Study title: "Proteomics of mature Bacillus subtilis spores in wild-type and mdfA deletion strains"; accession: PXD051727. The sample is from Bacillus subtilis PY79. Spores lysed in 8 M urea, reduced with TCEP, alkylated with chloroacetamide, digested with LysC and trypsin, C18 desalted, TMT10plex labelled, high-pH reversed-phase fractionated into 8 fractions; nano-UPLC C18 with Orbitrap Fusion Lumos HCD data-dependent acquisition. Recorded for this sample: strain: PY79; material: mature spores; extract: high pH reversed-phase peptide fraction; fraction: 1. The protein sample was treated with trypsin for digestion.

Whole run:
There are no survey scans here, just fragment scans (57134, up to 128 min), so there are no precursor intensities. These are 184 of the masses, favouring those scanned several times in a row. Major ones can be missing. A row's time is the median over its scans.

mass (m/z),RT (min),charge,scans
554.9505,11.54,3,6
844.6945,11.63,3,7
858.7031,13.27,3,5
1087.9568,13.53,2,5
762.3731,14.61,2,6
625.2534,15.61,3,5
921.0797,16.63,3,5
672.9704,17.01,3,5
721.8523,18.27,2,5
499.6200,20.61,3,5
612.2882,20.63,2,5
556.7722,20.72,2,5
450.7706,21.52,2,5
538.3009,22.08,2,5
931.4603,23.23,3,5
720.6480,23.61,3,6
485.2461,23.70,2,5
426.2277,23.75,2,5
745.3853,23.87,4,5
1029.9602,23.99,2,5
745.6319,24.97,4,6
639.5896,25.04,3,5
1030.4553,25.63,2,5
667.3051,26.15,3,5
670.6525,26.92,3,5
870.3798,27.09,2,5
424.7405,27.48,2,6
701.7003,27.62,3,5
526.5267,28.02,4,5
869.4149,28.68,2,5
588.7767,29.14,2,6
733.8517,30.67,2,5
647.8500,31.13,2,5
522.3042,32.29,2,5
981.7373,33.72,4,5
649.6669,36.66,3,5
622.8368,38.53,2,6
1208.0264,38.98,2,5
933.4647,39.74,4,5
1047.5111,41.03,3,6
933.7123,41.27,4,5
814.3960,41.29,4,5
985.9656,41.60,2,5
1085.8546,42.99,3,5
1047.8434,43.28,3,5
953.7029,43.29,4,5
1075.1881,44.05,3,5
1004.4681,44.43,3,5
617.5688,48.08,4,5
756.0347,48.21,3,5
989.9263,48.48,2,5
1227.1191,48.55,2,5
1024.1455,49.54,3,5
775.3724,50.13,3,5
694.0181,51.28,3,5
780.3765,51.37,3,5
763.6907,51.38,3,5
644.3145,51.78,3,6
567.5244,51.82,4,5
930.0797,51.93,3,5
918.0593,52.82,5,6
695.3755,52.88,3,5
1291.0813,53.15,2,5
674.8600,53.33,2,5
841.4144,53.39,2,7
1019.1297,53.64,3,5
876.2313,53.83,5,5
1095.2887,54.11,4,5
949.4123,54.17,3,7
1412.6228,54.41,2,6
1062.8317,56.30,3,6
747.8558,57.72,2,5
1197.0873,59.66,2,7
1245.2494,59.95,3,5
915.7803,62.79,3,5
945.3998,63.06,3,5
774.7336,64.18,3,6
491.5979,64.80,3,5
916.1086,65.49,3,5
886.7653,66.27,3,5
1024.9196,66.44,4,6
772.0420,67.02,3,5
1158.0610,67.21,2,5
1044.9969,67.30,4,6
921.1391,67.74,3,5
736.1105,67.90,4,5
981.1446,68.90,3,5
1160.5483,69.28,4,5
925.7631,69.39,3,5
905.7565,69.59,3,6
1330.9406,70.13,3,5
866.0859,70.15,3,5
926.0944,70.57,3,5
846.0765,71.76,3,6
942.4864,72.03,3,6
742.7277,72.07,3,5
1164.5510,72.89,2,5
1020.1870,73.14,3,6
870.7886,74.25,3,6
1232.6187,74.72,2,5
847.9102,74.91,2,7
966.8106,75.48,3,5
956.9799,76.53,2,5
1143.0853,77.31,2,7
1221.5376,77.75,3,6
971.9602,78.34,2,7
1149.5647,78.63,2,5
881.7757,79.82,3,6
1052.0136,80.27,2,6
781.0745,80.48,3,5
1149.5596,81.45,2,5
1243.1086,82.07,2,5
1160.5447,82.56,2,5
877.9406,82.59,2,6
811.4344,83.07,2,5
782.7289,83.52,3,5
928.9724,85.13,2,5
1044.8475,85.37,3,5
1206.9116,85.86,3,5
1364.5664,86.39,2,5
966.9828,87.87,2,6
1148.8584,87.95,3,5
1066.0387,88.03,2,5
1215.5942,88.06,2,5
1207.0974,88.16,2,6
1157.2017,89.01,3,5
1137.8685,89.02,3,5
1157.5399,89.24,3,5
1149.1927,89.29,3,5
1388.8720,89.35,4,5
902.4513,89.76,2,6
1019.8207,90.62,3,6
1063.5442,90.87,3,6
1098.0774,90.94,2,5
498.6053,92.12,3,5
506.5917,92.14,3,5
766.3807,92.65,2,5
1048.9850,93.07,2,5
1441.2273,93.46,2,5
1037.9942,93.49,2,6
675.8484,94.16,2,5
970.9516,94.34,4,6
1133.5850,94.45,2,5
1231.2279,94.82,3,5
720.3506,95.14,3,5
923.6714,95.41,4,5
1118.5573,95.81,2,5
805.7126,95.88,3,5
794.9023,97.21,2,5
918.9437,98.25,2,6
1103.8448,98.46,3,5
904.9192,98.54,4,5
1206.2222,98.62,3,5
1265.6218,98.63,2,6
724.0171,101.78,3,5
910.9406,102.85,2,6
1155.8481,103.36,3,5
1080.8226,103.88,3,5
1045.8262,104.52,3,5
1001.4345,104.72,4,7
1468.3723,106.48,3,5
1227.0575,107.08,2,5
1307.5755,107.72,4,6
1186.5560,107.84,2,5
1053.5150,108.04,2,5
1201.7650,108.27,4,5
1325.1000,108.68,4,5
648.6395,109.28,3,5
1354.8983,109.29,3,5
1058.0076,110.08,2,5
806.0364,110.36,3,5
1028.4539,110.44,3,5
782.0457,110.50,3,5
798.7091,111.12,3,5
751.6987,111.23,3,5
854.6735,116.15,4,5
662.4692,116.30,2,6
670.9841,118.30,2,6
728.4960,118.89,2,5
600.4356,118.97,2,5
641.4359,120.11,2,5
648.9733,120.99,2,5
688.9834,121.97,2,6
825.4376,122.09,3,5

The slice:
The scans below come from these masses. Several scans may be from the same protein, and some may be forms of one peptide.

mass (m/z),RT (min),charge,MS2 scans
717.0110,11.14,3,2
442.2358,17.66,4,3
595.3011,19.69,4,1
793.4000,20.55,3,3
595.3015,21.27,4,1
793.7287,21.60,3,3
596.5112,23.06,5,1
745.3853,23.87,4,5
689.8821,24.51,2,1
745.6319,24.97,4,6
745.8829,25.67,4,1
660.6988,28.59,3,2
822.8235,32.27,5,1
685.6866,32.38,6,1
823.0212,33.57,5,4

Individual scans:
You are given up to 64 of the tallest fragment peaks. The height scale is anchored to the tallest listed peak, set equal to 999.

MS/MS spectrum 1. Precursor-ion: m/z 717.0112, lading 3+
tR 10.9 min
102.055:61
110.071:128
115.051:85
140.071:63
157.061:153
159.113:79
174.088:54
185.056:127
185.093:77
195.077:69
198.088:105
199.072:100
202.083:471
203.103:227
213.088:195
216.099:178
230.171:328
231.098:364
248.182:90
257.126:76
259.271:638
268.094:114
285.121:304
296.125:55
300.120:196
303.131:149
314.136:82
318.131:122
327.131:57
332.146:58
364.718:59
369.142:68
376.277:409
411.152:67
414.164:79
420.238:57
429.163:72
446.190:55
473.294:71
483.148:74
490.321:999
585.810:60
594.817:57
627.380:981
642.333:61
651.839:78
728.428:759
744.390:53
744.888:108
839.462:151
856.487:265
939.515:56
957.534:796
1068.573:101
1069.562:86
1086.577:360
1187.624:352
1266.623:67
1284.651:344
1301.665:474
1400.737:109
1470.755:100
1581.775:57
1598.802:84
Peak identities:
y1	376.277
y2	490.321
y3	627.380
y4	728.428
y4++	364.718
y5	856.487
y6	957.534
y7	1086.577
y8	1187.624
y9	1301.665
y10	1400.737
y11++	744.390
b2	202.083
b3	303.131
y2-NH3	473.294
y5-NH3	839.462
y5-NH3++	420.238
y7-H2O	1068.573
y9-NH3	1284.651
y9-H2O++	642.333
y11-NH3	1470.755
y12-H2O	1598.802
b2-NH3	185.056
b3-H2O	285.121
b4-H2O	414.164
a2	174.088
int. NT-H2O	198.088
int. TE-CO	203.103
int. TE-H2O	213.088
int. NT	216.099
int. TE	231.098
int. TES-H2O	300.120
int. TET-H2O	314.136
int. TES	318.131
int. TET	332.146
int. NTET	446.190
E immonium	102.055
H immonium	110.071
cleaved tag	230.171
Leading candidate: SNTETESVNTETQTHNK[TMT6plex]
Probability correct: 0.99

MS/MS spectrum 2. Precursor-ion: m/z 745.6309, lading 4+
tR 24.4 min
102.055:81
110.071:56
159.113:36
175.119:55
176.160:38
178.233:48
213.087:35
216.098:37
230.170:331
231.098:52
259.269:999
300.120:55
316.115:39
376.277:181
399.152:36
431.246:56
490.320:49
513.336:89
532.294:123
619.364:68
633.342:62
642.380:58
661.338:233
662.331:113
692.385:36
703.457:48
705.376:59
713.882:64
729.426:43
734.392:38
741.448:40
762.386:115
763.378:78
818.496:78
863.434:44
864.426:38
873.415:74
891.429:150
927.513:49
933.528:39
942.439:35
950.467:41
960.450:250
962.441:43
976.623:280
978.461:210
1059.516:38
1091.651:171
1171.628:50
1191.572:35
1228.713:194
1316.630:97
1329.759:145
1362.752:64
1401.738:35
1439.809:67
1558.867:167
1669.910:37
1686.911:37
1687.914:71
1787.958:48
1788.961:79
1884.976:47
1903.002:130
Peak identities:
y1	376.277
y2	490.320
y3	619.364
y4	976.623
y5	1091.651
y6	1228.713
y7	1329.759
y9	1558.867
y10	1687.914
y11	1788.961
y12	1903.002
b2	431.246
b3	532.294
b4	661.338
b5	762.386
b6	891.429
b7	978.461
b9	1191.572
y8-H2O	1439.809
y10-H2O	1669.910
y12-H2O	1884.976
b6-H2O	873.415
b7-H2O	960.450
b8-H2O	1059.516
a4	633.342
a5	734.392
a6	863.434
a7	950.467
int. TE-H2O	213.087
int. NT	216.098
int. TE	231.098
E immonium	102.055
H immonium	110.071
cleaved tag	230.170
Leading candidate: [TMT6plex]-SNTETESVNTETQTHN[Deamidated]K[TMT6plex]ENK[TMT6plex]
Probability correct: 0.99

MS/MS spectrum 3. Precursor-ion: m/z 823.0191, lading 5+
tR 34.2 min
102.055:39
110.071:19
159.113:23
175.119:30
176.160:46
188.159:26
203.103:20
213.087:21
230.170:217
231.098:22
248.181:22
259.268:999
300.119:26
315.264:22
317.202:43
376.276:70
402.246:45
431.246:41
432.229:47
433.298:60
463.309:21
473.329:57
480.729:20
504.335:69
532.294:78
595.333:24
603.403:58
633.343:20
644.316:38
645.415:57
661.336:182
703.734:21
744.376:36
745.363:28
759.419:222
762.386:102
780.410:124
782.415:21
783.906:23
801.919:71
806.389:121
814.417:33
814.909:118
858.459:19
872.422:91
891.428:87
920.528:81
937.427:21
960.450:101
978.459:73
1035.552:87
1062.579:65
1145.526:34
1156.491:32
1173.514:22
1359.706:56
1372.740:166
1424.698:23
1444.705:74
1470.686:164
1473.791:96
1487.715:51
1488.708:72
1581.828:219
Peak identities:
y1	376.276
y2	433.298
y3	504.335
y4	603.403
y7	920.528
y8	1035.552
b1	317.202
b2	431.246
b3	532.294
b4	661.336
b5	762.386
b6	891.428
b7	978.459
b4-NH3	644.316
b5-H2O	744.376
b5-NH3	745.363
b7-H2O	960.450
a4	633.343
E immonium	102.055
H immonium	110.071
cleaved tag	230.170
Leading candidate: [TMT6plex]-SNTETESVNTETQTHN[Deamidated]K[TMT6plex]ENK[TMT6plex]N[Deamidated]DTTDVAGK[TMT6plex]
Probability correct: 0.15
Could also be: [TMT6plex]-SNTETESVNTETQTHNK[TMT6plex]EN[Deamidated]K[TMT6plex]N[Deamidated]DTTDVAGK[TMT6plex], probability 0.15; [TMT6plex]-SNTETESVN[Deamidated]TETQTHNK[TMT6plex]ENK[TMT6plex]N[Deamidated]DTTDVAGK[TMT6plex], probability 0.15; [TMT6plex]-SNTETESVNTETQTHN[Deamidated]K[TMT6plex]EN[Deamidated]K[TMT6plex]NDTTDVAGK[TMT6plex], probability 0.10
Positional isomers that this scan does not fully resolve.

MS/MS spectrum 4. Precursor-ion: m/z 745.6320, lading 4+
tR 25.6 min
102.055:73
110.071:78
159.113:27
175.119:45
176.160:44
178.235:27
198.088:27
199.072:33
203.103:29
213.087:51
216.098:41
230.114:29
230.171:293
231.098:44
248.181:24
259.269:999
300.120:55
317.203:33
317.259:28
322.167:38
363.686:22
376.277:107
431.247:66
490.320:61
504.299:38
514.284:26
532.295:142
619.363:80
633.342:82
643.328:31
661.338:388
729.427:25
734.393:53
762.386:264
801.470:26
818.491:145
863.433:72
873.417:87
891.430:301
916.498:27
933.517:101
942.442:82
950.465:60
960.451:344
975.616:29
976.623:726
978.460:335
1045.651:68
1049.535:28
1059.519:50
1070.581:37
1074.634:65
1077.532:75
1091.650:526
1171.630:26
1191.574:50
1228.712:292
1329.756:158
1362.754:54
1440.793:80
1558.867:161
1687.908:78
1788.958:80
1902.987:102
Same precursor as scan 2. Shared peaks include scan 2's y4, y5, y6, y7, y9, y10, y11 and y12.
Peak identities:
y1	376.277
y2	490.320
y3	619.363
y4	976.623
y5	1091.650
y6	1228.712
y7	1329.756
y9	1558.867
y10	1687.908
y11	1788.958
y12	1902.987
b1	317.203
b2	431.247
b3	532.295
b4	661.338
b5	762.386
b6	891.430
b7	978.460
b8	1077.532
b9	1191.574
y5-NH3	1074.634
y8-NH3	1440.793
b3-H2O	514.284
b4-H2O	643.328
b6-H2O	873.417
b7-H2O	960.451
b8-H2O	1059.519
a3	504.299
a4	633.342
a5	734.393
a6	863.433
a7	950.465
a8	1049.535
int. NT-H2O	198.088
int. TE-CO	203.103
int. TE-H2O	213.087
int. NT	216.098
int. TQ	230.114
int. TE	231.098
E immonium	102.055
H immonium	110.071
cleaved tag	230.171
Leading candidate: [TMT6plex]-SNTETESVNTETQTHN[Deamidated]K[TMT6plex]ENK[TMT6plex]
Probability correct: 0.99

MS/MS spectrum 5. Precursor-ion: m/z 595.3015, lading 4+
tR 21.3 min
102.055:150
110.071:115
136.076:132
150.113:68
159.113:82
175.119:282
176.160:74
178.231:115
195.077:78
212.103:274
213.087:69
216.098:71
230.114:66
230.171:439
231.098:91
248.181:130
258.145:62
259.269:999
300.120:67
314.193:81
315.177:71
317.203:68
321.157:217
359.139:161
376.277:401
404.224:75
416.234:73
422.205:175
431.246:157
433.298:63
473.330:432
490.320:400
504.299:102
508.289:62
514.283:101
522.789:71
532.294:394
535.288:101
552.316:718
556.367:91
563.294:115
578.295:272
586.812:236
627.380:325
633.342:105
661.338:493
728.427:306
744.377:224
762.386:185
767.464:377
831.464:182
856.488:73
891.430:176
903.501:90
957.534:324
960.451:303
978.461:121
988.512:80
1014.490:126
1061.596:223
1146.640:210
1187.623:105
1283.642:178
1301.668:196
Compared with scan 1, this peptide measures about 229.17 Da heavier. The peaks in common include scan 1's y1, y2, y3, y4, y5, y6, y8 and y9. Shifted by that mass: that scan's b2 to 431.246, b3 to 532.294.
Peak identities:
y1	376.277
y2	490.320
y3	627.380
y3++	314.193
y4	728.427
y5	856.488
y6	957.534
y8	1187.623
y9	1301.668
b1	317.203
b2	431.246
b3	532.294
b4	661.338
b5	762.386
b6	891.430
b7	978.461
b3-H2O	514.283
b7-H2O	960.451
a3	504.299
a4	633.342
E immonium	102.055
H immonium	110.071
cleaved tag	230.171
Leading candidate: [TMT6plex]-SNTETESVNTETQTHNK[TMT6plex]
Probability correct: 0.99

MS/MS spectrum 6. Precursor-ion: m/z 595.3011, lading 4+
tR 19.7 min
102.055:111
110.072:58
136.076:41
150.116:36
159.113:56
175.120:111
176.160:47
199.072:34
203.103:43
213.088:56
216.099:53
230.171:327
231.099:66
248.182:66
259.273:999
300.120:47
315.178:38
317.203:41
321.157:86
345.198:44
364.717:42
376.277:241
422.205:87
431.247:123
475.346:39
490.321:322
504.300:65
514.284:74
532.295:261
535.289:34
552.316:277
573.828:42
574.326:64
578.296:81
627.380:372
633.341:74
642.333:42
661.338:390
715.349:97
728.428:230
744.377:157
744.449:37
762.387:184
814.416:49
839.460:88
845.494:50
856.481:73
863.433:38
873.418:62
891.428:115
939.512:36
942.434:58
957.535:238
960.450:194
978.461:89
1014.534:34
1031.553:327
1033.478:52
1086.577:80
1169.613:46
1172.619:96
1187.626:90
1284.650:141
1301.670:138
Same precursor as scan 5, but 2 min earlier. Shared peaks include that scan's y1, y2, y3, y4, y5, y6, y8 and y9.
Peak identities:
y1	376.277
y2	490.321
y3	627.380
y4	728.428
y4++	364.717
y5	856.481
y6	957.535
y7	1086.577
y8	1187.626
y9	1301.670
b1	317.203
b2	431.247
b3	532.295
b4	661.338
b5	762.387
b6	891.428
b7	978.461
y5-NH3	839.460
y8-H2O	1169.613
y9-NH3	1284.650
y9-H2O++	642.333
b3-H2O	514.284
b6-H2O	873.418
b7-H2O	960.450
a3	504.300
a4	633.341
a6	863.433
int. TE-CO	203.103
int. TE-H2O	213.088
int. NT	216.099
int. TE	231.099
E immonium	102.055
H immonium	110.072
cleaved tag	230.171
Leading candidate: [TMT6plex]-SNTETESVNTETQTHNK[TMT6plex]
Probability correct: 0.99

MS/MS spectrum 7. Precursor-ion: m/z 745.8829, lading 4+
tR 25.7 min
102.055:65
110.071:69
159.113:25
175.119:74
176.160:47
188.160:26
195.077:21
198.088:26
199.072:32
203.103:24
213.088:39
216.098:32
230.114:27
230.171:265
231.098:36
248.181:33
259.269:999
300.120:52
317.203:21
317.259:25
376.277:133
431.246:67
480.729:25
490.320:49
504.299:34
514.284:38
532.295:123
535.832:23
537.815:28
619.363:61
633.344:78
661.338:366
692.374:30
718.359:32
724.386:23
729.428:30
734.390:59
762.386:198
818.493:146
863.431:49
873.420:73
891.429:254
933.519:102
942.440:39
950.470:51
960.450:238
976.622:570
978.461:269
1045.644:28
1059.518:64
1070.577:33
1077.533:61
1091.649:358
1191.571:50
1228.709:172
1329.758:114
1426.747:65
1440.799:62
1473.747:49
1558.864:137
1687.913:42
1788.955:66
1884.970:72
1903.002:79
Peak identities:
y1	376.277
y2	490.320
y3	619.363
y4	976.622
y5	1091.649
y6	1228.709
y7	1329.758
y9	1558.864
y10	1687.913
y11	1788.955
y12	1903.002
b1	317.203
b2	431.246
b3	532.295
b4	661.338
b5	762.386
b6	891.429
b7	978.461
b8	1077.533
b9	1191.571
y5-NH3++	537.815
y8-NH3	1440.799
b3-H2O	514.284
b6-H2O	873.420
b7-H2O	960.450
b8-H2O	1059.518
a3	504.299
a4	633.344
a5	734.390
a6	863.431
a7	950.470
int. NT-H2O	198.088
int. TE-CO	203.103
int. TE-H2O	213.088
int. NT	216.098
int. TQ	230.114
int. TE	231.098
E immonium	102.055
H immonium	110.071
cleaved tag	230.171
Leading candidate: [TMT6plex]-SNTETESVNTETQTHN[Deamidated]K[TMT6plex]ENK[TMT6plex] as its M+1 isotope
Probability correct: 0.90

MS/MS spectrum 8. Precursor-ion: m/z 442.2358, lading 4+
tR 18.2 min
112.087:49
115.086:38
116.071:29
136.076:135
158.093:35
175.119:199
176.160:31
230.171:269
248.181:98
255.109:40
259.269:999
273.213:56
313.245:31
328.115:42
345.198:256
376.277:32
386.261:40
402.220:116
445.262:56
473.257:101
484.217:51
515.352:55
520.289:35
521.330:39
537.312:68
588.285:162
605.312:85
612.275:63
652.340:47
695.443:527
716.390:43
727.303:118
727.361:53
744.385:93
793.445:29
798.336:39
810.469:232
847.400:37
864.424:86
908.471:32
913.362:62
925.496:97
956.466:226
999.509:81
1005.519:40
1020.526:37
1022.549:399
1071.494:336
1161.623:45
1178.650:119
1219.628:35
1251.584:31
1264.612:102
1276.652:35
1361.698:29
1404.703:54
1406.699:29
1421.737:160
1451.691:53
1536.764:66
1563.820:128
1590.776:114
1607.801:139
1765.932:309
Peak identities:
y1	175.119
y3	695.443
y4	810.469
y5	925.496
y6	1022.549
y7	1178.650
y10	1421.737
b1	345.198
b2	402.220
b3	473.257
b4	588.285
b5	744.385
b7	956.466
b8	1071.494
y1-NH3	158.093
y2-NH3	515.352
y4-NH3	793.445
y5-NH3	908.471
y6-NH3	1005.519
y7-NH3	1161.623
y8-NH3	1276.652
y10-NH3	1404.703
b5-NH3	727.361
a3	445.262
a5	716.390
parent	1765.932
int. PDD	328.115
int. DRPD	484.217
int. YK[TMT6plex]	521.330
R-NH3 immonium	112.087
Y immonium	136.076
cleaved tag	230.171
Leading candidate: [TMT6plex]-N[Deamidated]GADRPDDYK[TMT6plex]R
Probability correct: 0.99

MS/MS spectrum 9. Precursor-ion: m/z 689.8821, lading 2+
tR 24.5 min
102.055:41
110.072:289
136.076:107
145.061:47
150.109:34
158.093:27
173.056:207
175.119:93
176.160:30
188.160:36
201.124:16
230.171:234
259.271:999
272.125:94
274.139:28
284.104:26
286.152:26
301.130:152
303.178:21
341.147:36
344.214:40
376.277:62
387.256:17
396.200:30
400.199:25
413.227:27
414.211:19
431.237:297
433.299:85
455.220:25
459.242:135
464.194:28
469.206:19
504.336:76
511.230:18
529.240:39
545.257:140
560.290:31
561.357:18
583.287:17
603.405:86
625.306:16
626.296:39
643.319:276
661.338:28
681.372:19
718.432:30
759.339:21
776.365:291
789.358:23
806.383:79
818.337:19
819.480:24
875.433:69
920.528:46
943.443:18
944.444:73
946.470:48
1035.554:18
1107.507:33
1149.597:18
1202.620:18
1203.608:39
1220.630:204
Peak identities:
y1	376.277
y2	433.299
y3	504.336
y4	603.405
y5	718.432
y6	819.480
y7	920.528
y8	1035.554
b1	344.214
b2	459.242
b3	560.290
b4	661.338
b5	776.365
b6	875.433
b7	946.470
b5-NH3	759.339
parent-NH3++	681.372
cleaved tag	230.171
Leading candidate: [TMT6plex]-NDTTDVAGK[TMT6plex]
Probability correct: 0.99

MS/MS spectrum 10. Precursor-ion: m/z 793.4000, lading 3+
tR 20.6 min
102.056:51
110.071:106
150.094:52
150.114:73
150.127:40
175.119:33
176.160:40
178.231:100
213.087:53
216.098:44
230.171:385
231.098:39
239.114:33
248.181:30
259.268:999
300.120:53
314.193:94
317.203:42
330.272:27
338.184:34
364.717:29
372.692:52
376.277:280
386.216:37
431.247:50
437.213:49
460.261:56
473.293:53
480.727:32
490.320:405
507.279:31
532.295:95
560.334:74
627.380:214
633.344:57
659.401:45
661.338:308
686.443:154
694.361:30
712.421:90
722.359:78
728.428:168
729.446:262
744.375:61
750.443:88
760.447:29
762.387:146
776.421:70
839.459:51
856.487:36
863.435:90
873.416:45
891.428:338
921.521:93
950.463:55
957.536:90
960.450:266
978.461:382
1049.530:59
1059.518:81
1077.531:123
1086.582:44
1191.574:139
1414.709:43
The same neutral mass as scan 5, at another charge. Recurring here: scan 5's b7, y1, y2, y3, y3++, y4, y5 and y6.
Peak identities:
y1	376.277
y2	490.320
y3	627.380
y3++	314.193
y4	728.428
y4++	364.717
y5	856.487
y6	957.536
y7	1086.582
b1	317.203
b2	431.247
b3	532.295
b4	661.338
b5	762.387
b6	891.428
b7	978.461
b8	1077.531
b9	1191.574
y2-NH3	473.293
y5-NH3	839.459
b6-H2O	873.416
b7-H2O	960.450
b8-H2O	1059.518
a4	633.344
a6	863.435
a7	950.463
a8	1049.530
int. TE-H2O	213.087
int. NT	216.098
int. TE	231.098
int. TH	239.114
E immonium	102.056
H immonium	110.071
cleaved tag	230.171
Leading candidate: [TMT6plex]-SNTETESVNTETQTHNK[TMT6plex]
Probability correct: 0.99

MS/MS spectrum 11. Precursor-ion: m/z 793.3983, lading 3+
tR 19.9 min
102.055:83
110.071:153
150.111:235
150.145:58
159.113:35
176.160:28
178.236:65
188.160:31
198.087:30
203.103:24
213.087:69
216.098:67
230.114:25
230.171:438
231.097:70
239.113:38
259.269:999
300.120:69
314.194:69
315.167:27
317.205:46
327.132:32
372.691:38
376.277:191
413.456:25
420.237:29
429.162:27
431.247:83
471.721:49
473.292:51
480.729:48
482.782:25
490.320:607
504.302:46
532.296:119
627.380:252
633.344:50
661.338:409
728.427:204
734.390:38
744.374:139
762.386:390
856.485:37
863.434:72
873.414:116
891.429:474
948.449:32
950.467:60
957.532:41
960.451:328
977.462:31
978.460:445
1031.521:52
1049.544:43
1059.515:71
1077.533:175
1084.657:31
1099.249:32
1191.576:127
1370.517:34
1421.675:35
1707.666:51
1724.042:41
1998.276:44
Same neutral mass as scan 6, in a different charge state and at about the same time. Recurring here: scan 6's b6, b7, y1, y2, y3, y4, y5 and y6.
Peak identities:
y1	376.277
y2	490.320
y3	627.380
y3++	314.194
y4	728.427
y5	856.485
y6	957.532
b1	317.205
b2	431.247
b3	532.296
b4	661.338
b5	762.386
b6	891.429
b7	978.460
b8	1077.533
b9	1191.576
b11	1421.675
y2-NH3	473.292
y5-NH3++	420.237
b6-H2O	873.414
b7-H2O	960.451
b8-H2O	1059.515
a3	504.302
a4	633.344
a5	734.390
a6	863.434
a7	950.467
int. NT-H2O	198.087
int. TE-CO	203.103
int. TE-H2O	213.087
int. NT	216.098
int. TQ	230.114
int. TE	231.097
int. TH	239.113
int. VNT	315.167
E immonium	102.055
H immonium	110.071
cleaved tag	230.171
Leading candidate: [TMT6plex]-SNTETESVNTETQTHNK[TMT6plex]
Probability correct: 0.99

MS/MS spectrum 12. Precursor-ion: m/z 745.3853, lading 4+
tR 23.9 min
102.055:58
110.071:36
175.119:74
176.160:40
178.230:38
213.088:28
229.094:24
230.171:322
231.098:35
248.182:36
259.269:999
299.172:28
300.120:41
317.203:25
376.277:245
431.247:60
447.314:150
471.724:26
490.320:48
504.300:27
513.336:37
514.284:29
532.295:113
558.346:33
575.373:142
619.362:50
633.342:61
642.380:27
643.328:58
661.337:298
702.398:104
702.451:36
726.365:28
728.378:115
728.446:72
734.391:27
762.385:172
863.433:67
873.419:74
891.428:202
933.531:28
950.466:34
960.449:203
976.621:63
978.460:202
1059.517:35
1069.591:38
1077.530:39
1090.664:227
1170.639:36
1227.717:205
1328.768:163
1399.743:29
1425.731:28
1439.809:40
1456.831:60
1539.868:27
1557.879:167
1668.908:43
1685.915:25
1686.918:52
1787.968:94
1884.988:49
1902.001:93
Relative to scan 2, this peptide measures about 0.98 Da lighter. The peaks in common include scan 2's b4, b5, b6, b7, y1, y2, y3 and y4. Shifted by that mass: that scan's y5 to 1090.664, y6 to 1227.717, y7 to 1328.768, y9 to 1557.879, y10 to 1686.918.
Peak identities:
y1	376.277
y2	490.320
y3	619.362
y4	976.621
y5	1090.664
y6	1227.717
y7	1328.768
y8	1456.831
y9	1557.879
y10	1686.918
y11	1787.968
y12	1902.001
b1	317.203
b2	431.247
b3	532.295
b4	661.337
b5	762.385
b6	891.428
b7	978.460
b8	1077.530
y8-NH3	1439.809
y9-H2O	1539.868
y10-H2O	1668.908
y12-NH3	1884.988
b3-H2O	514.284
b4-H2O	643.328
b6-H2O	873.419
b7-H2O	960.449
b8-H2O	1059.517
a3	504.300
a4	633.342
a5	734.391
a6	863.433
a7	950.466
int. TE-H2O	213.088
int. TE	231.098
E immonium	102.055
H immonium	110.071
cleaved tag	230.171
Leading candidate: [TMT6plex]-SNTETESVNTETQTHNK[TMT6plex]ENK[TMT6plex]
Probability correct: 0.99

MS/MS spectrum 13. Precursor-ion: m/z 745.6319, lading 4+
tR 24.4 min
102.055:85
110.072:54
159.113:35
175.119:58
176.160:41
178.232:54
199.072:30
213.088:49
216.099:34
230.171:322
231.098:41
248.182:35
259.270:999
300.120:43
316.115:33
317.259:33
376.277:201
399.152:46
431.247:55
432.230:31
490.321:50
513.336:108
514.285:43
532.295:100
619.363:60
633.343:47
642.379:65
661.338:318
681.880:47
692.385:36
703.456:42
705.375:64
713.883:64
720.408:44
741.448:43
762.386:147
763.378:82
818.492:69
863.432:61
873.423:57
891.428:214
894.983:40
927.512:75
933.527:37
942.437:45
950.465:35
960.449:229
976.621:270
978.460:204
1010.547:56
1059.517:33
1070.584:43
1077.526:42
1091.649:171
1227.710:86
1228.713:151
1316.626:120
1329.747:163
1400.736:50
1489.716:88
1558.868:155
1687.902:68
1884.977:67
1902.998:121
Same precursor as scan 4. Recurring here: scan 4's y3, y4, y5, y6, y7, y9, y10 and y12.
Peak identities:
y1	376.277
y2	490.321
y3	619.363
y4	976.621
y5	1091.649
y6	1228.713
y7	1329.747
y9	1558.868
y10	1687.902
y11++	894.983
y12	1902.998
b2	431.247
b3	532.295
b4	661.338
b5	762.386
b6	891.428
b7	978.460
b8	1077.526
y8-H2O++	720.408
y12-H2O	1884.977
b3-H2O	514.285
b6-H2O	873.423
b7-H2O	960.449
b8-H2O	1059.517
a4	633.343
a6	863.432
a7	950.465
int. TE-H2O	213.088
int. NT	216.099
int. TE	231.098
E immonium	102.055
H immonium	110.072
cleaved tag	230.171
Leading candidate: [TMT6plex]-SNTETESVNTETQTHN[Deamidated]K[TMT6plex]ENK[TMT6plex]
Probability correct: 0.99

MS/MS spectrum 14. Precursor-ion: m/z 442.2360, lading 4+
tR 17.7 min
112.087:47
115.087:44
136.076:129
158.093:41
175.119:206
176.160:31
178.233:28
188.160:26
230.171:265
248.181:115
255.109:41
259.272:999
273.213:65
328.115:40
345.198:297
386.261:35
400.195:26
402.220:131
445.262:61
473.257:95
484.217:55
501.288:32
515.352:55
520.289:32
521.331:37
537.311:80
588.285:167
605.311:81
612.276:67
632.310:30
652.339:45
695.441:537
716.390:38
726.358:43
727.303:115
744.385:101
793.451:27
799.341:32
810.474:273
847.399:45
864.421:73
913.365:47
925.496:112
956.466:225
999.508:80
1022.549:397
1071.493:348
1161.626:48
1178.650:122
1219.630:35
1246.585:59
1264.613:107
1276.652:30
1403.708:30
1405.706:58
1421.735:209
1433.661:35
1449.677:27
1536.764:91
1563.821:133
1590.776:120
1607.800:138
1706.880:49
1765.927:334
The same precursor as scan 8. Recurring here: that scan's b8, y1, y3, y4, y5, y6, y7 and y10.
Peak identities:
y1	175.119
y3	695.441
y4	810.474
y5	925.496
y6	1022.549
y7	1178.650
y10	1421.735
b1	345.198
b2	402.220
b3	473.257
b4	588.285
b5	744.385
b7	956.466
b8	1071.493
y1-NH3	158.093
y2-NH3	515.352
y7-NH3	1161.626
y8-NH3	1276.652
a3	445.262
a5	716.390
parent	1765.927
int. PDD	328.115
int. GADR	400.195
int. DRPD	484.217
int. YK[TMT6plex]	521.331
R-NH3 immonium	112.087
Y immonium	136.076
cleaved tag	230.171
Leading candidate: [TMT6plex]-N[Deamidated]GADRPDDYK[TMT6plex]R
Probability correct: 0.99

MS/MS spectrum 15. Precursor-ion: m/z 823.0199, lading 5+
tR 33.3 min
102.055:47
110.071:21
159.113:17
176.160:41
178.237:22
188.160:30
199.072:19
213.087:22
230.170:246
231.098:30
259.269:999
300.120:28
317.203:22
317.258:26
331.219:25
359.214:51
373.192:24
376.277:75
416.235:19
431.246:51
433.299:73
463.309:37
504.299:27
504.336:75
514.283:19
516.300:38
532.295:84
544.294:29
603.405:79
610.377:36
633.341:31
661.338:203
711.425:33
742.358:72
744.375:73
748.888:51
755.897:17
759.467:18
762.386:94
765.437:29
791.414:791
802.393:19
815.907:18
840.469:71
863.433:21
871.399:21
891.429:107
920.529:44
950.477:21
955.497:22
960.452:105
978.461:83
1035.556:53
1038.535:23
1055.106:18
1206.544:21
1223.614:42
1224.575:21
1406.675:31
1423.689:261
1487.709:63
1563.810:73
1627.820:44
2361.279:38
Peak identities:
y1	376.277
y2	433.299
y3	504.336
y4	603.405
y7	920.529
y8	1035.556
b1	317.203
b2	431.246
b3	532.295
b4	661.338
b5	762.386
b6	891.429
b7	978.461
b3-H2O	514.283
b5-H2O	744.375
b7-H2O	960.452
a3	504.299
a4	633.341
a6	863.433
E immonium	102.055
H immonium	110.071
cleaved tag	230.170
Leading candidate: [TMT6plex]-SNTETESVNTETQTHNK[TMT6plex]EN[Deamidated]K[TMT6plex]N[Deamidated]DTTDVAGK[TMT6plex]
Probability correct: 0.20
Could also be: [TMT6plex]-SNTETESVNTETQTHN[Deamidated]K[TMT6plex]ENK[TMT6plex]N[Deamidated]DTTDVAGK[TMT6plex], probability 0.15; [TMT6plex]-SNTETESVN[Deamidated]TETQTHNK[TMT6plex]ENK[TMT6plex]N[Deamidated]DTTDVAGK[TMT6plex], probability 0.10; [TMT6plex]-SNTETESVNTETQTHN[Deamidated]K[TMT6plex]EN[Deamidated]K[TMT6plex]NDTTDVAGK[TMT6plex], probability 0.10
Positional isomers that this scan does not fully resolve.

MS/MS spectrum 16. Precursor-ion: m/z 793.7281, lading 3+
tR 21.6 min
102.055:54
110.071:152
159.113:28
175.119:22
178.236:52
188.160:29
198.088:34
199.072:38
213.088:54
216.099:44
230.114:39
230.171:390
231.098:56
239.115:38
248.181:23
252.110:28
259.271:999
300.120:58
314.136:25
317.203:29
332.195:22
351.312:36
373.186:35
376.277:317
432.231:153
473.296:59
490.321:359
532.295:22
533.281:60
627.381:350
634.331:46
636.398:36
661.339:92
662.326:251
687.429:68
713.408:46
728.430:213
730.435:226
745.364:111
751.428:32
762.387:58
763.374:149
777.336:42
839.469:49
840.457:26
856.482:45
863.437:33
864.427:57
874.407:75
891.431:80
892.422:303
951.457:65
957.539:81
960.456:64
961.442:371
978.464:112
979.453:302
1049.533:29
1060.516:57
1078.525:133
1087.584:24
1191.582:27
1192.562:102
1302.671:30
Against scan 10, this peptide measures about 0.98 Da heavier. Shared peaks include that scan's b1, y1, y2, y3, y4, y5 and y6. Shifted by that mass: scan 10's b2 to 432.231, b3 to 533.281, b4 to 662.326, b5 to 763.374, b6 to 892.422.
Peak identities:
y1	376.277
y2	490.321
y3	627.381
y4	728.430
y5	856.482
y6	957.539
b1	317.203
b2	432.231
b3	533.281
b4	662.326
b5	763.374
b6	892.422
b7	979.453
b8	1078.525
b9	1192.562
y2-NH3	473.296
y5-NH3	839.469
b5-H2O	745.364
b6-H2O	874.407
b7-H2O	961.442
b8-H2O	1060.516
a4	634.331
a6	864.427
a7	951.457
int. NT-H2O	198.088
int. TE-H2O	213.088
int. NT	216.099
int. TQ	230.114
int. TE	231.098
int. TH	239.115
int. HN	252.110
E immonium	102.055
H immonium	110.071
cleaved tag	230.171
Leading candidate: [TMT6plex]-SN[Deamidated]TETESVNTETQTHNK[TMT6plex]
Probability correct: 0.99

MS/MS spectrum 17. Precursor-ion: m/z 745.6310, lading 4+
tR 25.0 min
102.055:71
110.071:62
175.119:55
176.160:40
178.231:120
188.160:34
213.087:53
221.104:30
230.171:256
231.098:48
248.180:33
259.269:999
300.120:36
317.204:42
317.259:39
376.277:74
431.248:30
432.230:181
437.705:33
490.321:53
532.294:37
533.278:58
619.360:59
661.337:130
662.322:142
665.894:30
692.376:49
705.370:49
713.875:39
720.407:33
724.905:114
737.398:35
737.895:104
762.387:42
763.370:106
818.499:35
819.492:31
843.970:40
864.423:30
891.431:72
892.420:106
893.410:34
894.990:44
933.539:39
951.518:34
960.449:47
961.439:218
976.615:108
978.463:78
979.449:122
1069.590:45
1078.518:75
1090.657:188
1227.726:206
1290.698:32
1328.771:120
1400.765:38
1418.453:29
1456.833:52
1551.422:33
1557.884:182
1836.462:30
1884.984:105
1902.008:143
Same precursor as scan 2. A modification may sit on another residue here, which would move the fragments between the two sites. The peaks in common include scan 2's y1, y2, y3 and y4.
Peak identities:
y1	376.277
y2	490.321
y3	619.360
y4	976.615
y5	1090.657
y6	1227.726
y7	1328.771
y8	1456.833
y9	1557.884
y10++	843.970
y12	1902.008
y12++	951.518
b1	317.204
b2	432.230
b3	533.278
b4	662.322
b5	763.370
b6	892.420
b7	979.449
b8	1078.518
y8-NH3++	720.407
y12-NH3	1884.984
b7-H2O	961.439
a6	864.423
int. TE-H2O	213.087
int. TE	231.098
E immonium	102.055
H immonium	110.071
cleaved tag	230.171
Leading candidate: [TMT6plex]-SN[Deamidated]TETESVNTETQTHNK[TMT6plex]ENK[TMT6plex]
Probability correct: 0.85

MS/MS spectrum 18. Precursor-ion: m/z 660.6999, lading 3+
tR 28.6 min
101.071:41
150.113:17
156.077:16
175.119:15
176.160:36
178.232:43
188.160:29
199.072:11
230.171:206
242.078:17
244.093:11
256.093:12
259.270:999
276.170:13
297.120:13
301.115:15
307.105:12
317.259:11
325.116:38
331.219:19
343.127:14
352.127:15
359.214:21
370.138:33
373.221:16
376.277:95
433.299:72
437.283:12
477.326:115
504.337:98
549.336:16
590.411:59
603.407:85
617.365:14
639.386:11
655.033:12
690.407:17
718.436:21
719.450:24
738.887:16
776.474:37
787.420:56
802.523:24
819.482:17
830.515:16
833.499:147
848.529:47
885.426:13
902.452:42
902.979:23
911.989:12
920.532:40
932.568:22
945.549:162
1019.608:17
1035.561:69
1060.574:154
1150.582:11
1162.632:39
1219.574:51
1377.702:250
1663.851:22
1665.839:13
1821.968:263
Relative to scan 9, the neutral mass is about 601.33 Da heavier. Recurring here: scan 9's y1, y2, y3, y4, y5, y6, y7 and y8. Shifted by that mass: that scan's b1 to 945.549 (b4 here), b2 to 1060.574 (b5 here), b5 to 1377.702 (b8 here).
Peak identities:
y1	376.277
y2	433.299
y3	504.337
y4	603.407
y5	718.436
y6	819.482
y7	920.532
y8	1035.561
y9	1150.582
b1	359.214
b3	830.515
b4	945.549
b5	1060.574
b8	1377.702
b9++	738.887
a1	331.219
a3	802.523
parent-NH3+++	655.033
cleaved tag	230.171
Leading candidate: [TMT6plex]-ENK[TMT6plex]N[Deamidated]DTTDVAGK[TMT6plex]
Probability correct: 0.99

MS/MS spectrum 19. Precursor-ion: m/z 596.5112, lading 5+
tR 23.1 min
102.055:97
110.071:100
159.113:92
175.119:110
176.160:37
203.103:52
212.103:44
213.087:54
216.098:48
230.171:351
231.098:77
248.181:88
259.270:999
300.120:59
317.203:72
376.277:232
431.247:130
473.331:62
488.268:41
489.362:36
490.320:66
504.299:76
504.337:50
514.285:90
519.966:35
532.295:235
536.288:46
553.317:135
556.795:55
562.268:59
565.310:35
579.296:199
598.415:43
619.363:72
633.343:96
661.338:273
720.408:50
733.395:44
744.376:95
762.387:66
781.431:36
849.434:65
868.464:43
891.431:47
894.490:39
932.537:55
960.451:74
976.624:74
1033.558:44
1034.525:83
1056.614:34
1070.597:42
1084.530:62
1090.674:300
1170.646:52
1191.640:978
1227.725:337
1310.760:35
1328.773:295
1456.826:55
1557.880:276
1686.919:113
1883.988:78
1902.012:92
Same neutral mass as scan 12, in a different charge state. Recurring here: scan 12's y4, y5, y6, y7, y8, y9, y10 and y12.
Peak identities:
y1	376.277
y2	490.320
y3	619.363
y4	976.624
y5	1090.674
y6	1227.725
y7	1328.773
y8	1456.826
y9	1557.880
y9+++	519.966
y10	1686.919
y11++	894.490
y12	1902.012
b1	317.203
b2	431.247
b3	532.295
b4	661.338
b5	762.387
b6	891.431
y7-H2O	1310.760
y8-NH3++	720.408
y12-H2O	1883.988
b3-H2O	514.285
b5-H2O	744.376
b7-H2O	960.451
a3	504.299
a4	633.343
int. TE-CO	203.103
int. TE-H2O	213.087
int. NT	216.098
int. TE	231.098
E immonium	102.055
H immonium	110.071
cleaved tag	230.171
Leading candidate: [TMT6plex]-SNTETESVNTETQTHNK[TMT6plex]ENK[TMT6plex]
Probability correct: 0.99

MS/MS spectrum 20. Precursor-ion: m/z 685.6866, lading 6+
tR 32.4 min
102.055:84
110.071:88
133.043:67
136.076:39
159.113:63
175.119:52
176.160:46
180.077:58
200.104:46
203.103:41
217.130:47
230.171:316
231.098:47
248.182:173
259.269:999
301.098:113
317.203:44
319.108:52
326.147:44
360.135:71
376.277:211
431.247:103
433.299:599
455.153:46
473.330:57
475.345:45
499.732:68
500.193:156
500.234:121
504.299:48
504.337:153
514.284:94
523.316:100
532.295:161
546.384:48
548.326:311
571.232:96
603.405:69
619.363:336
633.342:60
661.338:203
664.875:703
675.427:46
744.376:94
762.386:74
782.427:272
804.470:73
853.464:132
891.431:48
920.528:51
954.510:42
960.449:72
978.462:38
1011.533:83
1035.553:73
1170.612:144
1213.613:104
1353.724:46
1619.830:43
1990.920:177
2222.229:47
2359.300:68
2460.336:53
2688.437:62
Against scan 19, this peptide measures about 1130.56 Da heavier. Shared peaks include scan 19's b1, b2, b3, b4, b5, b6 and y1.
Peak identities:
y1	376.277
y2	433.299
y3	504.337
y4	603.405
y7	920.528
y8	1035.553
y21+++	1011.533
b1	317.203
b2	431.247
b3	532.295
b4	661.338
b5	762.386
b6	891.431
b7	978.462
b3-H2O	514.284
b5-H2O	744.376
b7-H2O	960.449
a3	504.299
a4	633.342
E immonium	102.055
H immonium	110.071
cleaved tag	230.171
Leading candidate: [TMT6plex]-SNTETESVNTETQTHNK[TMT6plex]ENK[TMT6plex]NDTTDVAGK[TMT6plex]
Probability correct: 0.99

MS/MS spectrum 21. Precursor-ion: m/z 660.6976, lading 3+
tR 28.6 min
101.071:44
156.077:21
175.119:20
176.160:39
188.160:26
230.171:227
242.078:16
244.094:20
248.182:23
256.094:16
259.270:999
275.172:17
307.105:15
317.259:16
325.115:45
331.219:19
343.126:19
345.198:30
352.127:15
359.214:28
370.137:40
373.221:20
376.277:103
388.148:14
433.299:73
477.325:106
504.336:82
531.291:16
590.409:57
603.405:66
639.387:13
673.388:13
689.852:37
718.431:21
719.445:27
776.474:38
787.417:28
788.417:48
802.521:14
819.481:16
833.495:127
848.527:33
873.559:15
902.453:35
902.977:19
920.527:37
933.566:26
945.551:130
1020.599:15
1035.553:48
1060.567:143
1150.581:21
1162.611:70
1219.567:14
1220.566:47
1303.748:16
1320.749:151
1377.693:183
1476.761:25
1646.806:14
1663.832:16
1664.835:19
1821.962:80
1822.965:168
Same precursor as scan 18 and at about the same time. Shared peaks include that scan's y2, y3, y4, y5, y6, y7, y8 and y9.
Peak identities:
y1	376.277
y2	433.299
y3	504.336
y4	603.405
y5	718.431
y6	819.481
y7	920.527
y8	1035.553
y9	1150.581
b1	359.214
b4	945.551
b5	1060.567
b8	1377.693
b9	1476.761
a1	331.219
a3	802.521
cleaved tag	230.171
Leading candidate: [TMT6plex]-ENK[TMT6plex]N[Deamidated]DTTDVAGK[TMT6plex]
Probability correct: 0.98

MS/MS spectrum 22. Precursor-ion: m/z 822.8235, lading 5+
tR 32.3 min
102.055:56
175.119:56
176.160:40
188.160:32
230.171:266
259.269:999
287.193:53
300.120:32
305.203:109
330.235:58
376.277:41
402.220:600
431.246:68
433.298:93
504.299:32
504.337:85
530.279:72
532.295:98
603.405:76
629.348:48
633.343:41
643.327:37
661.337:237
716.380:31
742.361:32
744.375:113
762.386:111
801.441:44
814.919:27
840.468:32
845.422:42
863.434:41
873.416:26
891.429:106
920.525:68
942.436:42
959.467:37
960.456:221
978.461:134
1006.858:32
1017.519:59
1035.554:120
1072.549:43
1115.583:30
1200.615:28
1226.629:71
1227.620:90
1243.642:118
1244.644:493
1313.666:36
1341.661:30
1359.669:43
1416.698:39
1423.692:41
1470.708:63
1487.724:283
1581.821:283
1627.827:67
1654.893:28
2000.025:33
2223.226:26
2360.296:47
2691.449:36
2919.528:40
Peak identities:
y1	376.277
y2	433.298
y3	504.337
y4	603.405
y7	920.525
y8	1035.554
y20	2919.528
b2	431.246
b3	532.295
b4	661.337
b5	762.386
b6	891.429
b7	978.461
b4-H2O	643.327
b5-H2O	744.375
b6-H2O	873.416
b7-H2O	960.456
a3	504.299
a4	633.343
a6	863.434
int. ENK[TMT6plex]N[Deamidated]	716.380
E immonium	102.055
cleaved tag	230.171
Leading candidate: [TMT6plex]-SNTETESVNTETQTHNK[TMT6plex]ENK[TMT6plex]N[Deamidated]DTTDVAGK[TMT6plex]
Probability correct: 0.20
Could also be: [TMT6plex]-SNTETESVNTETQTHN[Deamidated]K[TMT6plex]ENK[TMT6plex]NDTTDVAGK[TMT6plex], probability 0.20; [TMT6plex]-SNTETESVNTETQTHNK[TMT6plex]EN[Deamidated]K[TMT6plex]NDTTDVAGK[TMT6plex], probability 0.15; [TMT6plex]-SNTETESVN[Deamidated]TETQTHNK[TMT6plex]ENK[TMT6plex]NDTTDVAGK[TMT6plex], probability 0.15
Positional isomers that this scan does not fully resolve.

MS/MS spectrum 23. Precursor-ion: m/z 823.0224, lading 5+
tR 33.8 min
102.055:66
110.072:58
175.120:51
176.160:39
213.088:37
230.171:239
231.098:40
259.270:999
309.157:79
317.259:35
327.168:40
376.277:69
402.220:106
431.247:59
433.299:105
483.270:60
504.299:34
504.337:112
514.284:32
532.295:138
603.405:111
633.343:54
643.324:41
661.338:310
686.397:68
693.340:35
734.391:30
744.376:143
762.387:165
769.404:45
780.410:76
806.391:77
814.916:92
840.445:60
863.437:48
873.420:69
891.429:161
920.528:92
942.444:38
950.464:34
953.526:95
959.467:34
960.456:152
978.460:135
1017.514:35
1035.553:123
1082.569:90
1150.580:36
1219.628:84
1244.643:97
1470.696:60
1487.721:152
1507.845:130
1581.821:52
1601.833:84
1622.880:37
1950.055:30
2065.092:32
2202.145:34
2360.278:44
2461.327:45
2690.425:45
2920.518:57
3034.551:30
Relative to scan 20, this peptide measures about 2.00 Da heavier. Recurring here: that scan's b6, b7, y1, y2, y3, y4, y7 and y8.
Peak identities:
y1	376.277
y2	433.299
y3	504.337
y4	603.405
y7	920.528
y8	1035.553
y9	1150.580
y10	1507.845
y11	1622.880
y15	2360.278
y16	2461.327
y18	2690.425
y20	2920.518
y21	3034.551
b2	431.247
b3	532.295
b4	661.338
b5	762.387
b6	891.429
b7	978.460
y23-H2O++	1601.833
b3-H2O	514.284
b4-H2O	643.324
b5-H2O	744.376
b6-H2O	873.420
b7-H2O	960.456
a3	504.299
a4	633.343
a5	734.391
a6	863.437
a7	950.464
int. TE-H2O	213.088
int. TE	231.098
E immonium	102.055
H immonium	110.072
cleaved tag	230.171
Leading candidate: [TMT6plex]-SNTETESVNTETQTHNK[TMT6plex]EN[Deamidated]K[TMT6plex]N[Deamidated]DTTDVAGK[TMT6plex]
Probability correct: 0.70
Could also be: [TMT6plex]-SNTETESVNTETQTHNK[TMT6plex]ENK[TMT6plex]N[Deamidated]DTTDVAGK[TMT6plex] as its M+1 isotope, probability 0.10; [TMT6plex]-SNTETESVNTETQTHN[Deamidated]K[TMT6plex]ENK[TMT6plex]N[Deamidated]DTTDVAGK[TMT6plex], probability 0.10

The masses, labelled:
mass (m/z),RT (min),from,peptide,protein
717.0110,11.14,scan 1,SNTETESVNTETQTHNK[TMT6plex],yozQ
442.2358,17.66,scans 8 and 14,[TMT6plex]-N[Deamidated]GADRPDDYK[TMT6plex]R,yozQ
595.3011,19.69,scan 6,[TMT6plex]-SNTETESVNTETQTHNK[TMT6plex],yozQ
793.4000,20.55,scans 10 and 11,[TMT6plex]-SNTETESVNTETQTHNK[TMT6plex],yozQ
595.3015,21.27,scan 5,[TMT6plex]-SNTETESVNTETQTHNK[TMT6plex],yozQ
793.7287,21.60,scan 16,[TMT6plex]-SN[Deamidated]TETESVNTETQTHNK[TMT6plex],yozQ
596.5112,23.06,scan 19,[TMT6plex]-SNTETESVNTETQTHNK[TMT6plex]ENK[TMT6plex],yozQ
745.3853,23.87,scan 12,[TMT6plex]-SNTETESVNTETQTHNK[TMT6plex]ENK[TMT6plex],yozQ
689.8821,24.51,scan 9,[TMT6plex]-NDTTDVAGK[TMT6plex],yozQ
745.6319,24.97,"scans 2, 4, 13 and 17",[TMT6plex]-SNTETESVNTETQTHN[Deamidated]K[TMT6plex]ENK[TMT6plex],yozQ
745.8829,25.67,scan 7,[TMT6plex]-SNTETESVNTETQTHN[Deamidated]K[TMT6plex]ENK[TMT6plex] as its M+1 isotope,yozQ
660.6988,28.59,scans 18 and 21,[TMT6plex]-ENK[TMT6plex]N[Deamidated]DTTDVAGK[TMT6plex],yozQ
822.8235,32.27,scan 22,[TMT6plex]-SNTETESVNTETQTHNK[TMT6plex]ENK[TMT6plex]N[Deamidated]DTTDVAGK[TMT6plex] (only a guess),"yozQ, if the peptide is right"
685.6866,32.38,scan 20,[TMT6plex]-SNTETESVNTETQTHNK[TMT6plex]ENK[TMT6plex]NDTTDVAGK[TMT6plex],yozQ
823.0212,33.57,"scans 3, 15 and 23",[TMT6plex]-SNTETESVNTETQTHNK[TMT6plex]EN[Deamidated]K[TMT6plex]N[Deamidated]DTTDVAGK[TMT6plex] (modification uncertain),yozQ

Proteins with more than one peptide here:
- Scans 1, 2, 4, 5, 6, 7, 8, 9, 10, 11, 12, 13, 14, 16, 17, 18, 19, 20, 21 and 23: 6 peptides of Uncharacterized protein YozQ (yozQ, Q7WY68). These scans cover residues 5-15 and 31-59 of its 97 residues. Scans 3, 15 and 22 may belong here too.